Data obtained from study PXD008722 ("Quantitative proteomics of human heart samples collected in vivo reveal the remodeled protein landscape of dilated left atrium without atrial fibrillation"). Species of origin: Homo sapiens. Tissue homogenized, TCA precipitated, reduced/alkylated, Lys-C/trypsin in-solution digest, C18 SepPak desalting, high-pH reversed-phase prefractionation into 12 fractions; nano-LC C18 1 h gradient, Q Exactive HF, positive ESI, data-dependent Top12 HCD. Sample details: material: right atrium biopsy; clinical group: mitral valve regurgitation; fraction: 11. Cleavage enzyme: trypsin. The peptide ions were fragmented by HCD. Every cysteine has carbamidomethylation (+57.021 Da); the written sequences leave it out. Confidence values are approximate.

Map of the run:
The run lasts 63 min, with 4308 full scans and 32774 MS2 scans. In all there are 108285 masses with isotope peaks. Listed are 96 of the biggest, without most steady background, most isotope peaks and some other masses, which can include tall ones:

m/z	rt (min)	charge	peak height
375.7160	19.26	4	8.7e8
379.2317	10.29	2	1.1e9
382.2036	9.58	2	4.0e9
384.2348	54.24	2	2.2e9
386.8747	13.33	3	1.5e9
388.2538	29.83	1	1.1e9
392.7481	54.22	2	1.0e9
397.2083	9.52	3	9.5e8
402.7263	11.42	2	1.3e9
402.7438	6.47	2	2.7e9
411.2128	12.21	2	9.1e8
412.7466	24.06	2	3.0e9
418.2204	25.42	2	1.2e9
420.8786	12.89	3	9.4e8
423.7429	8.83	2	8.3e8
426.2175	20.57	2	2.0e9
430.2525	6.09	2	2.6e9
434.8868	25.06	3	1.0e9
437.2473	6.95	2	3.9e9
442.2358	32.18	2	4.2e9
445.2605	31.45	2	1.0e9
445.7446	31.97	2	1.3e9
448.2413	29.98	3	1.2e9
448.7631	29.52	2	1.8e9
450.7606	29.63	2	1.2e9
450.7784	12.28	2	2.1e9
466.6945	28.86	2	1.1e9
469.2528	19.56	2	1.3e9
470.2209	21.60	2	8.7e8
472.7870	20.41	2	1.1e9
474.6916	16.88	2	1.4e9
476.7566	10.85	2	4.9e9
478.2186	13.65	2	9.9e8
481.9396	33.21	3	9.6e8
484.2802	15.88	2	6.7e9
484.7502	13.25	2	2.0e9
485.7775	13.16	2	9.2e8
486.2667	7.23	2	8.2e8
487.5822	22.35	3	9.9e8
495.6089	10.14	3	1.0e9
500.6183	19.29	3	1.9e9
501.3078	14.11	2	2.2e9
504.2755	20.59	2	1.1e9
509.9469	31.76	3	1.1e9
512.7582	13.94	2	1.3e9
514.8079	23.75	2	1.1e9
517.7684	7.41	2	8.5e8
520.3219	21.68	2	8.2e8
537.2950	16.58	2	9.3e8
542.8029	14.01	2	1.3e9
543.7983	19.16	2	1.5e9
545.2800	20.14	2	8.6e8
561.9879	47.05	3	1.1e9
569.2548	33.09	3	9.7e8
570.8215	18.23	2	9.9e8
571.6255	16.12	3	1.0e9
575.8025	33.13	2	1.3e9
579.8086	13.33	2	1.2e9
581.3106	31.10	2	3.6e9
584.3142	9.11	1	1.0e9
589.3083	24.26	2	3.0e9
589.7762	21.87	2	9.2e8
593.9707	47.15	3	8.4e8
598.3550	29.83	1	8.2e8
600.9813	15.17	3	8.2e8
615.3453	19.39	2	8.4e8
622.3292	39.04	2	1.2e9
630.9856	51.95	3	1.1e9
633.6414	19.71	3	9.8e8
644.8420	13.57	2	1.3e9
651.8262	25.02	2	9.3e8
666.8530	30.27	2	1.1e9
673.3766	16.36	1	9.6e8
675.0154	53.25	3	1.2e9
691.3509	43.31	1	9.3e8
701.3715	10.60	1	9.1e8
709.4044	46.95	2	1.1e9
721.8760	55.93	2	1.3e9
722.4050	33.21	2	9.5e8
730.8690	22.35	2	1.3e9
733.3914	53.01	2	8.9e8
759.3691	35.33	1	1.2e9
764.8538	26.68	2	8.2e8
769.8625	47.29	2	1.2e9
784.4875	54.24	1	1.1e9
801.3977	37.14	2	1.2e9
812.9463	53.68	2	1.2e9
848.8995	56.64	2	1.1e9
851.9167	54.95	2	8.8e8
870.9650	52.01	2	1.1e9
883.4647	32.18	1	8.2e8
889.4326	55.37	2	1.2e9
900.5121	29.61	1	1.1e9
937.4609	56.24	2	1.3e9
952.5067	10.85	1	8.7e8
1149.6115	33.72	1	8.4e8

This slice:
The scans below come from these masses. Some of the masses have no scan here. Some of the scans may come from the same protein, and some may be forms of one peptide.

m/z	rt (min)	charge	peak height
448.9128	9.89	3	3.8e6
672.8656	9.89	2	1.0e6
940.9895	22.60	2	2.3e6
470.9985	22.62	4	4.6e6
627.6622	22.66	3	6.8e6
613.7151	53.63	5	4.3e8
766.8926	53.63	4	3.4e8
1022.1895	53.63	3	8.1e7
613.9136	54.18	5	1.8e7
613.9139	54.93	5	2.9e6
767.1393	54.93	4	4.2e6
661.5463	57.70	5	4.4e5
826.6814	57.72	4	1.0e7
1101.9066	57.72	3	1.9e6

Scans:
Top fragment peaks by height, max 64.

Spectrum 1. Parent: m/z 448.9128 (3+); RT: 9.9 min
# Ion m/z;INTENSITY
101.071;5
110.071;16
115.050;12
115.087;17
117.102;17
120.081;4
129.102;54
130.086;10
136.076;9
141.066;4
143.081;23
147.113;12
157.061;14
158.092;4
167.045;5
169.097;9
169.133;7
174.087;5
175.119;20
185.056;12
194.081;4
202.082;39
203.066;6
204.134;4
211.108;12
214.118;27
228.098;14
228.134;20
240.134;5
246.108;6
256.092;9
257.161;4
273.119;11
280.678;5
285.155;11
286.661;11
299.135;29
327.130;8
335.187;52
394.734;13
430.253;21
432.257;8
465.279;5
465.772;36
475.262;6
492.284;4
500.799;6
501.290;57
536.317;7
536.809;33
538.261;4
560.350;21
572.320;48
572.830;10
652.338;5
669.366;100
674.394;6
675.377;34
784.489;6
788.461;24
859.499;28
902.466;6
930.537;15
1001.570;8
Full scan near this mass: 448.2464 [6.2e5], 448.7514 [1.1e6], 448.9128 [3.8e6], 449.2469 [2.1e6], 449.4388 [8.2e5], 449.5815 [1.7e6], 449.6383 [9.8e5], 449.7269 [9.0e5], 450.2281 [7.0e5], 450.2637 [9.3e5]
Peaks accounted for: 175.119 [y1 +R], 432.257 [y3 +KQ[Deamidated]], 560.350 [y4 +K], 280.678 [y4^2+], 675.377 [y5 +D], 788.461 [y6 +L], 394.734 [y6^2+], 859.499 [y7 +A], 430.253 [y7^2+], 930.537 [y8 +A], 465.772 [y8^2+], 1001.570 [y9 +A], 501.290 [y9^2+], 536.809 [y10^2+ +A], 202.082 [b2 +SN], 273.119 [b3 +A], 158.092 [y1-NH3], 492.284 [y9-H2O^2+], 185.056 [b2-NH3], 256.092 [b3-NH3], 327.130 [b4-NH3], 652.338 [b8-H2O], 174.087 [a2], 115.087 [int AA-CO], 143.081 [int AA], 214.118 [int AAA], 285.155 [int AAAA]
Candidate sequences:
#1 SNAAAAALDKKQ[Deamidated]R: secure, 99%

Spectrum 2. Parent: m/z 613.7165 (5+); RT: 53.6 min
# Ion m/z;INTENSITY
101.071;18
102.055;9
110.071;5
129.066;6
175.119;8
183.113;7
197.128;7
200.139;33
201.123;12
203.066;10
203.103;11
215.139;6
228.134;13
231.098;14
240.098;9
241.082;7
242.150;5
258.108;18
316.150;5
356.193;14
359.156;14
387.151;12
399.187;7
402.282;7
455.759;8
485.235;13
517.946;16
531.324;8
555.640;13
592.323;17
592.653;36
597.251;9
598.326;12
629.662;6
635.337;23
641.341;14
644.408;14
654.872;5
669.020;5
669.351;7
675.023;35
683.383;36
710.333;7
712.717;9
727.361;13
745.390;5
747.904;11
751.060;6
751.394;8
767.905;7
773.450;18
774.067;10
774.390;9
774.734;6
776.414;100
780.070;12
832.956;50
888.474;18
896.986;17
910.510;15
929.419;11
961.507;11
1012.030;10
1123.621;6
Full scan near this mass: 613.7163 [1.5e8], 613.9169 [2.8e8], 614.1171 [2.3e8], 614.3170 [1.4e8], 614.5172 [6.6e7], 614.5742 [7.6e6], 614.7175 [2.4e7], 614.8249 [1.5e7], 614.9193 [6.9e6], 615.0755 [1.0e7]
Peaks accounted for: 175.119 [y1 +R], 402.282 [y3 +KV], 531.324 [y4 +E], 644.408 [y5 +L], 773.450 [y6 +E], 910.510 [y7 +H], 455.759 [y7^2+], 1123.621 [y9 +NV], 654.872 [y11^2+ +GK], 683.383 [y12^2+ +G], 747.904 [y13^2+ +E], 776.414 [y14^2+ +G], 517.946 [y14^3+], 832.956 [y15^2+ +L], 555.640 [y15^3+], 896.986 [y16^2+ +Q], 598.326 [y16^3+], 961.507 [y17^2+ +E], 641.341 [y17^3+], 1012.030 [y18^2+ +T], 675.023 [y18^3+], 712.717 [y19^3+ +L], 751.060 [y20^3+ +D], 780.070 [y21^3+ +S], 228.134 [b2 +NL], 356.193 [b3 +Q], 485.235 [b4 +E], 727.361 [b6 +EI], 929.419 [b8 +SD], 767.905 [y14-NH3^2+], 888.474 [y16-NH3^2+], 597.251 [b5-NH3], 710.333 [b6-NH3], 200.139 [a2], 183.113 [int IS-H2O], 197.128 [int LT-H2O], 201.123 [int IS], 203.066 [int SD], 203.103 [int TE-CO], 215.139 [int LT], 231.098 [int TE], 240.098 [int QE-H2O], 242.150 [int LQ], 258.108 [int QE], 316.150 [int ISD], 359.156 [int TEQ], 387.151 [int QEE], 101.071 [imm. Q], 102.055 [imm. E], 110.071 [imm. H], 751.394 [y20^3+ 13C]
Candidate sequences:
#1 NLQEEISDLTEQLGEGGKNVHELEKVR: secure, 99%

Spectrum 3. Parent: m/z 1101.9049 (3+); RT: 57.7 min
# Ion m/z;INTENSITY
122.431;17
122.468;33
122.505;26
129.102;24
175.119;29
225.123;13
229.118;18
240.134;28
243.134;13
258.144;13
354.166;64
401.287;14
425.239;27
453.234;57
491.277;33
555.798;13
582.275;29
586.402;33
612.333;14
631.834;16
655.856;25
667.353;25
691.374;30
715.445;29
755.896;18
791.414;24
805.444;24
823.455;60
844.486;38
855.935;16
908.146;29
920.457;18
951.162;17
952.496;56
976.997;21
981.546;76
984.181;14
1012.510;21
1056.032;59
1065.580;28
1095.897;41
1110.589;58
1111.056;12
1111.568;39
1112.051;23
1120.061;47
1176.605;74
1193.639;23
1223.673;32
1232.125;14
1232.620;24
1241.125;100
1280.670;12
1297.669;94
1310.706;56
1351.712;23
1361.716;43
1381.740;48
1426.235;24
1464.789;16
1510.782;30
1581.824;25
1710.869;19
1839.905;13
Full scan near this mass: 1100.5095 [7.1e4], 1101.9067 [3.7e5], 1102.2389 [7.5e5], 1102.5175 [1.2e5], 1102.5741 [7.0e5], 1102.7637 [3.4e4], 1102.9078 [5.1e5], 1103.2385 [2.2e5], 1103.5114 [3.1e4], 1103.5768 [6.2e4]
Peaks accounted for: 175.119 [y1 +R], 401.287 [y3 +IL], 586.402 [y5 +GK], 715.445 [y6 +E], 844.486 [y7 +E], 981.546 [y8 +H], 491.277 [y8^2+], 1110.589 [y9 +E], 555.798 [y9^2+], 1223.673 [y10 +L], 612.333 [y10^2+], 1310.706 [y11 +S], 655.856 [y11^2+], 1381.740 [y12 +A], 691.374 [y12^2+], 1510.782 [y13 +E], 755.896 [y13^2+], 1581.824 [y14 +A], 791.414 [y14^2+], 1710.869 [y15 +E], 855.935 [y15^2+], 1839.905 [y16 +E], 920.457 [y16^2+], 976.997 [y17^2+ +L], 1012.510 [y18^2+ +A], 1056.032 [y19^2+ +S], 1120.061 [y20^2+ +Q], 1176.605 [y21^2+ +L], 1241.125 [y22^2+ +E], 1297.669 [y23^2+ +L], 1361.716 [y24^2+ +K], 1426.235 [y25^2+ +E], 984.181 [y26^3+ +V], 225.123 [b2 +[Gln->pyro-Glu]-QL], 354.166 [b3 +E], 453.234 [b4 +V], 582.275 [b5 +E], 823.455 [b7 +KL], 952.496 [b8 +E], 1065.580 [b9 +L], 1193.639 [b10 +Q], 1280.670 [b11 +S], 1351.712 [b12 +A], 1464.789 [b13 +L], 1111.056 [y20-H2O^2+], 1232.125 [y22-H2O^2+], 1232.620 [y22-NH3^2+], 805.444 [b7-H2O], 631.834 [b11-H2O^2+], 667.353 [b12-H2O^2+], 425.239 [a4], 1095.897 [precursor-H2O^3+], 229.118 [int EV], 240.134 [int EK-H2O], 243.134 [int LE], 258.144 [int EK]
Candidate sequences:
#1 [Gln->pyro-Glu]-QLEVEKLELQSALEEAEASLEHEEGKILR: secure, 99%

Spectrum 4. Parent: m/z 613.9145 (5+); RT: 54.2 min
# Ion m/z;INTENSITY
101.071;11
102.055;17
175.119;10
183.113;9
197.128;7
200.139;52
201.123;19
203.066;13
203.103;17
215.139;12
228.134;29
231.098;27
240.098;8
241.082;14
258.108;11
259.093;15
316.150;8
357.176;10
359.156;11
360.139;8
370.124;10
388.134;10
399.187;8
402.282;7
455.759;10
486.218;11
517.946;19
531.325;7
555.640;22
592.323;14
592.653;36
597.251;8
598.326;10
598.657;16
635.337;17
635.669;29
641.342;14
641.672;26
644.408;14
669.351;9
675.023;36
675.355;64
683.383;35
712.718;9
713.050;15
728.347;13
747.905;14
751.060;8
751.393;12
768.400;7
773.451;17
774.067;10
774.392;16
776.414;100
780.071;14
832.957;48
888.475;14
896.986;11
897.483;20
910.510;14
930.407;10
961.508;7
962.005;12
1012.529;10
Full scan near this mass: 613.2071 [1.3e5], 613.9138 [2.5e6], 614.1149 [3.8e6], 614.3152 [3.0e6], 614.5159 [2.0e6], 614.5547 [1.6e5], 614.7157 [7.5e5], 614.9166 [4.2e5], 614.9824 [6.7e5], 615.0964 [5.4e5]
Relative to scan 2, the neutral mass is about 0.99 Da heavier. The peaks in common include scan 2's y16^2+, y16^3+, y17^2+, y17^3+, y18^3+, y19^3+, y20^3+ and y21^3+. Shifted by that mass: that scan's b3 to 357.176, b4 to 486.218, b6 to 728.347, b8 to 930.407.
Peaks accounted for: 175.119 [y1 +R], 402.282 [y3 +KV], 531.325 [y4 +E], 644.408 [y5 +L], 773.451 [y6 +E], 910.510 [y7 +H], 455.759 [y7^2+], 683.383 [y12^2+], 747.905 [y13^2+ +E], 776.414 [y14^2+ +G], 517.946 [y14^3+], 832.957 [y15^2+ +L], 555.640 [y15^3+], 896.986 [y16^2+ +Q], 598.326 [y16^3+], 961.508 [y17^2+ +E], 641.342 [y17^3+], 675.023 [y18^3+ +T], 712.718 [y19^3+ +L], 751.060 [y20^3+ +D], 780.071 [y21^3+ +S], 228.134 [b2 +NL], 357.176 [b3 +Q[Deamidated]], 486.218 [b4 +E], 728.347 [b6 +EI], 930.407 [b8 +SD], 888.475 [y16-NH3^2+], 597.251 [b5-H2O], 200.139 [a2], 183.113 [int IS-H2O], 197.128 [int LT-H2O], 201.123 [int IS], 203.066 [int SD], 203.103 [int TE-CO], 215.139 [int LT], 231.098 [int TE], 240.098 [int EQ-H2O], 241.082 [int Q[Deamidated]E-H2O], 258.108 [int EQ], 259.093 [int Q[Deamidated]E], 316.150 [int ISD], 359.156 [int TEQ], 370.124 [int Q[Deamidated]EE-H2O], 388.134 [int Q[Deamidated]EE], 101.071 [imm. Q], 102.055 [imm. E], 598.657 [y16^3+ 13C], 641.672 [y17^3+ 13C], 675.355 [y18^3+ 13C], 713.050 [y19^3+ 13C], 751.393 [y20^3+ 13C], 897.483 [y16^2+ 13C], 962.005 [y17^2+ 13C]
Candidate sequences:
#1 NLQ[Deamidated]EEISDLTEQLGEGGKNVHELEKVR: favoured, 80%
#2 N[Deamidated]LQEEISDLTEQLGEGGKNVHELEKVR: outside chance, 15%
The peaks do not settle the modification site.

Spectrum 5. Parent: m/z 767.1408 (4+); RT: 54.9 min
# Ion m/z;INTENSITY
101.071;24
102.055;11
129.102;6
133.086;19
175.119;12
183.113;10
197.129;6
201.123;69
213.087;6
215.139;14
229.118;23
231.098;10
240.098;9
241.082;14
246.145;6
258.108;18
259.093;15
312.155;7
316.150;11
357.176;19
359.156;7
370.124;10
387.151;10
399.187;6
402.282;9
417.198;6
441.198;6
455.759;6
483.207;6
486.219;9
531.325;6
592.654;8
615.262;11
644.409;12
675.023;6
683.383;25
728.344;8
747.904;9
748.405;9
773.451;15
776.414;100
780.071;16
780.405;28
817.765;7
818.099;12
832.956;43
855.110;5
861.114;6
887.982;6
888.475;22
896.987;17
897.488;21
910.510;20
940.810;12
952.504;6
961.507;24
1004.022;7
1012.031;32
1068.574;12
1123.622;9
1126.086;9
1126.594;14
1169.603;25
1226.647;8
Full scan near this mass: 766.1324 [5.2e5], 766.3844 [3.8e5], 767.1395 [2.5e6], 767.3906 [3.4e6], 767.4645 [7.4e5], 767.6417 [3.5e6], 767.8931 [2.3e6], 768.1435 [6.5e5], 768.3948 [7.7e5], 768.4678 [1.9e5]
Against scan 2, this peptide measures about 0.99 Da heavier. The peaks in common include scan 2's y13^2+, y14^2+, y15^2+, y16^2+, y17^2+, y18^2+, y18^3+ and y21^3+. Shifted by that mass: scan 2's b2 to 229.118, b3 to 357.176, b4 to 486.219, b6 to 728.344.
Peaks accounted for: 175.119 [y1 +R], 402.282 [y3 +KV], 531.325 [y4 +E], 644.409 [y5 +L], 773.451 [y6 +E], 910.510 [y7 +H], 455.759 [y7^2+], 1123.622 [y9 +NV], 683.383 [y12^2+ +GGK], 747.904 [y13^2+ +E], 776.414 [y14^2+ +G], 832.956 [y15^2+ +L], 896.987 [y16^2+ +Q], 961.507 [y17^2+ +E], 1012.031 [y18^2+ +T], 675.023 [y18^3+], 1068.574 [y19^2+ +L], 1126.086 [y20^2+ +D], 1169.603 [y21^2+ +S], 780.071 [y21^3+], 817.765 [y22^3+ +I], 229.118 [b2 +N[Deamidated]L], 357.176 [b3 +Q], 486.219 [b4 +E], 615.262 [b5 +E], 728.344 [b6 +I], 887.982 [y16-H2O^2+], 888.475 [y16-NH3^2+], 952.504 [y17-H2O^2+], 201.123 [a2], 197.129 [int LT-H2O], 213.087 [int TE-H2O], 215.139 [int LT], 231.098 [int TE], 240.098 [int QE-H2O], 241.082 [int EE-H2O], 258.108 [int QE], 259.093 [int EE], 316.150 [int ISD], 359.156 [int TEQ], 387.151 [int QEE], 417.198 [int SDLT], 101.071 [imm. Q], 102.055 [imm. E], 748.405 [y13^2+ 13C], 780.405 [y21^3+ 13C], 818.099 [y22^3+ 13C], 897.488 [y16^2+ 13C], 1126.594 [y20^2+ 13C]
Candidate sequences:
#1 N[Deamidated]LQEEISDLTEQLGEGGKNVHELEKVR: secure, 98%

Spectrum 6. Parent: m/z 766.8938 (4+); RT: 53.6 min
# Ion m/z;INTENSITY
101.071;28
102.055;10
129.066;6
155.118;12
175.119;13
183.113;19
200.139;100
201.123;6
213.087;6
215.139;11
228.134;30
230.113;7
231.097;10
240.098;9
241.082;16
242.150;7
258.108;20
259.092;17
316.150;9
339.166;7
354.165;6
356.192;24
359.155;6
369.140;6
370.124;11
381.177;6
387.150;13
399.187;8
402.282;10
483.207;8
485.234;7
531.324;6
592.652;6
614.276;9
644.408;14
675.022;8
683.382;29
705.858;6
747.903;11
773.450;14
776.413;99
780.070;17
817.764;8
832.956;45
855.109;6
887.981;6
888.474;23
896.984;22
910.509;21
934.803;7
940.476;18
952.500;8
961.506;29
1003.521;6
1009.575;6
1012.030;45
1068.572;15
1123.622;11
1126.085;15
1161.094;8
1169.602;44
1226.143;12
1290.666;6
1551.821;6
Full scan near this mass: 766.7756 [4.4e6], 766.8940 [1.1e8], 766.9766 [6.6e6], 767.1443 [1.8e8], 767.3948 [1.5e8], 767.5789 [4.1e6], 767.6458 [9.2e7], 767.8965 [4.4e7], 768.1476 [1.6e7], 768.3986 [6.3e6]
Same neutral mass as scan 2, at another charge and at about the same time. The peaks in common include scan 2's y13^2+, y14^2+, y15^2+, y16^2+, y17^2+, y18^2+, y18^3+ and y21^3+.
Peaks accounted for: 175.119 [y1 +R], 402.282 [y3 +KV], 531.324 [y4 +E], 644.408 [y5 +L], 773.450 [y6 +E], 910.509 [y7 +H], 1009.575 [y8 +V], 1123.622 [y9 +N], 683.382 [y12^2+ +GGK], 747.903 [y13^2+ +E], 1551.821 [y14 +G], 776.413 [y14^2+], 832.956 [y15^2+ +L], 896.984 [y16^2+ +Q], 961.506 [y17^2+ +E], 1012.030 [y18^2+ +T], 675.022 [y18^3+], 1068.572 [y19^2+ +L], 1126.085 [y20^2+ +D], 1169.602 [y21^2+ +S], 780.070 [y21^3+], 1226.143 [y22^2+ +I], 817.764 [y22^3+], 1290.666 [y23^2+ +E], 228.134 [b2 +NL], 356.192 [b3 +Q], 485.234 [b4 +E], 614.276 [b5 +E], 887.981 [y16-H2O^2+], 888.474 [y16-NH3^2+], 952.500 [y17-H2O^2+], 1003.521 [y18-NH3^2+], 1161.094 [y21-NH3^2+], 339.166 [b3-NH3], 200.139 [a2], 183.113 [int IS-H2O], 201.123 [int IS], 213.087 [int TE-H2O], 215.139 [int LT], 230.113 [int QE-CO], 231.097 [int TE], 240.098 [int QE-H2O], 241.082 [int EE-H2O], 242.150 [int LQ], 258.108 [int QE], 259.092 [int EE], 316.150 [int ISD], 359.155 [int TEQ], 369.140 [int QEE-H2O], 387.150 [int QEE], 101.071 [imm. Q], 102.055 [imm. E]
Candidate sequences:
#1 NLQEEISDLTEQLGEGGKNVHELEKVR: secure, 99%

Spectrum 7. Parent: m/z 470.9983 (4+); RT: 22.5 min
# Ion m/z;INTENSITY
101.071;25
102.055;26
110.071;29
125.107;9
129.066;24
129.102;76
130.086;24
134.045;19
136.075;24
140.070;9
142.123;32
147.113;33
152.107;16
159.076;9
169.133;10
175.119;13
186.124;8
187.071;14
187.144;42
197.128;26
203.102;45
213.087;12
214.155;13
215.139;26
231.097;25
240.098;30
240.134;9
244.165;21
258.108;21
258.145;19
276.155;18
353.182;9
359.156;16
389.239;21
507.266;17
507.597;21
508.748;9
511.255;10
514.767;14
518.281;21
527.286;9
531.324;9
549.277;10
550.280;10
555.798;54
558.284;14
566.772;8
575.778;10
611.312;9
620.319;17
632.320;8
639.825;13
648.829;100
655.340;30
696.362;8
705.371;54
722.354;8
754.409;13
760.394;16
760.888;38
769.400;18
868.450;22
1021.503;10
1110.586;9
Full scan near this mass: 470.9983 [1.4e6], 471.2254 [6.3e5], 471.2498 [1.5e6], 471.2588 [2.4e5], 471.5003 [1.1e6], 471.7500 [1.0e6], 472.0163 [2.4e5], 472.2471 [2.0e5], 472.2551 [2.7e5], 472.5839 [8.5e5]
Peaks accounted for: 147.113 [y1 +K], 276.155 [y2 +E], 389.239 [y3 +L], 518.281 [y4 +E], 655.340 [y5 +H], 754.409 [y6 +V], 868.450 [y7 +N], 527.286 [y9^2+ +GK], 1110.586 [y10 +G], 555.798 [y10^2+], 620.319 [y11^2+ +E], 648.829 [y12^2+ +G], 705.371 [y13^2+ +L], 769.400 [y14^2+ +Q], 215.139 [b2 +LT], 507.266 [b10^2+], 129.102 [y1-H2O], 130.086 [y1-NH3], 258.145 [y2-H2O], 611.312 [y11-H2O^2+], 639.825 [y12-H2O^2+], 696.362 [y13-H2O^2+], 760.394 [y14-H2O^2+], 760.888 [y14-NH3^2+], 197.128 [b2-H2O], 187.144 [a2], 159.076 [int GE-CO], 186.124 [int GK], 187.071 [int GE], 203.102 [int TE-CO], 213.087 [int TE-H2O], 231.097 [int TE], 240.098 [int EQ-H2O], 258.108 [int EQ], 359.156 [int TEQ], 101.071 [imm. Q], 102.055 [imm. E], 110.071 [imm. H]
Candidate sequences:
#1 LTEQLGEGGKNVHELEK: secure, 99%

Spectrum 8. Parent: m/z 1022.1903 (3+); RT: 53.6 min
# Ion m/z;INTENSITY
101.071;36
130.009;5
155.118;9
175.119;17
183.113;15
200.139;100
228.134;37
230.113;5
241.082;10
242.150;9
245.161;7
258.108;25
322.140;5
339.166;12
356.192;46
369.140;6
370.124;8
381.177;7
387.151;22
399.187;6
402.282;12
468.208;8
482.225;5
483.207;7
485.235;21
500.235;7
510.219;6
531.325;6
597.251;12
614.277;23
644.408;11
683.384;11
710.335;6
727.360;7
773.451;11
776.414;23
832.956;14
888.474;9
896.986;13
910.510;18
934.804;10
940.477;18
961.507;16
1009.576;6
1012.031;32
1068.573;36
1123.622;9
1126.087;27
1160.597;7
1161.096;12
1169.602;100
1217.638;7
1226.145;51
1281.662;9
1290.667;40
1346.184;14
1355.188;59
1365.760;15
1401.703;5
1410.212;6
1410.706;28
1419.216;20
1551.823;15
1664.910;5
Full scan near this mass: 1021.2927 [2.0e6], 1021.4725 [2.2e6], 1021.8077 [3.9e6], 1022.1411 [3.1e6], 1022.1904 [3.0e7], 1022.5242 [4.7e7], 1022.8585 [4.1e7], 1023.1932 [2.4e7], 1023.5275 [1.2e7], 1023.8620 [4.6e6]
Same neutral mass as scan 2, in a different charge state and at about the same time. Shared peaks include scan 2's y7, y9, y12^2+, y14^2+, y15^2+, y16^2+, y17^2+ and y18^2+.
Peaks accounted for: 175.119 [y1 +R], 402.282 [y3 +KV], 531.325 [y4 +E], 644.408 [y5 +L], 773.451 [y6 +E], 910.510 [y7 +H], 1009.576 [y8 +V], 1123.622 [y9 +N], 1365.760 [y12 +GGK], 683.384 [y12^2+], 1551.823 [y14 +GE], 776.414 [y14^2+], 1664.910 [y15 +L], 832.956 [y15^2+], 896.986 [y16^2+ +Q], 961.507 [y17^2+ +E], 1012.031 [y18^2+ +T], 1068.573 [y19^2+ +L], 1126.087 [y20^2+ +D], 1169.602 [y21^2+ +S], 1226.145 [y22^2+ +I], 1290.667 [y23^2+ +E], 1355.188 [y24^2+ +E], 1419.216 [y25^2+ +Q], 228.134 [b2 +NL], 356.192 [b3 +Q], 485.235 [b4 +E], 614.277 [b5 +E], 727.360 [b6 +I], 888.474 [y16-NH3^2+], 1160.597 [y21-H2O^2+], 1161.096 [y21-NH3^2+], 1217.638 [y22-NH3^2+], 1281.662 [y23-H2O^2+], 1346.184 [y24-H2O^2+], 1410.212 [y25-H2O^2+], 1410.706 [y25-NH3^2+], 339.166 [b3-NH3], 468.208 [b4-NH3], 597.251 [b5-NH3], 710.335 [b6-NH3], 200.139 [a2], 230.113 [int QE-CO], 242.150 [int LQ], 258.108 [int QE], 369.140 [int QEE-H2O], 387.151 [int QEE], 500.235 [int LQEE], 101.071 [imm. Q]
Candidate sequences:
#1 NLQEEISDLTEQLGEGGKNVHELEKVR: secure, 99%

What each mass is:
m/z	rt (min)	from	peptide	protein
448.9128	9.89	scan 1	SNAAAAALDKKQ[Deamidated]R	MYH6 (or a close relative)
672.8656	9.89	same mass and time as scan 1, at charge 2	SNAAAAALDKKQ[Deamidated]R	MYH6 (or a close relative)
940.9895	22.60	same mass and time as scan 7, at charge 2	LTEQLGEGGKNVHELEK	MYH6
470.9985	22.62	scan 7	LTEQLGEGGKNVHELEK	MYH6
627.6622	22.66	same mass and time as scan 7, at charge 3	LTEQLGEGGKNVHELEK	MYH6
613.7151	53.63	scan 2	NLQEEISDLTEQLGEGGKNVHELEKVR	MYH6
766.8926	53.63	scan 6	NLQEEISDLTEQLGEGGKNVHELEKVR	MYH6
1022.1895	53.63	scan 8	NLQEEISDLTEQLGEGGKNVHELEKVR	MYH6
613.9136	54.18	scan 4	NLQ[Deamidated]EEISDLTEQLGEGGKNVHELEKVR (site uncertain)	MYH6
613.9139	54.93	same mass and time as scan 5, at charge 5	N[Deamidated]LQEEISDLTEQLGEGGKNVHELEKVR	MYH6
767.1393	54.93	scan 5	N[Deamidated]LQEEISDLTEQLGEGGKNVHELEKVR	MYH6
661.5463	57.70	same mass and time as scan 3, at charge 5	[Gln->pyro-Glu]-QLEVEKLELQSALEEAEASLEHEEGKILR	MYH6
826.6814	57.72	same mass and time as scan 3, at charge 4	[Gln->pyro-Glu]-QLEVEKLELQSALEEAEASLEHEEGKILR	MYH6
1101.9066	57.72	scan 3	[Gln->pyro-Glu]-QLEVEKLELQSALEEAEASLEHEEGKILR	MYH6

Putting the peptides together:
- Scans 1, 2, 3, 4, 5, 6, 7 and 8: 4 peptides of Myosin-6 (MYH6, P13533). These scans cover residues 1437-1449, 1506-1532 and 1534-1562 of its 1939 residues. 1 of the peptides could also come from a close relative.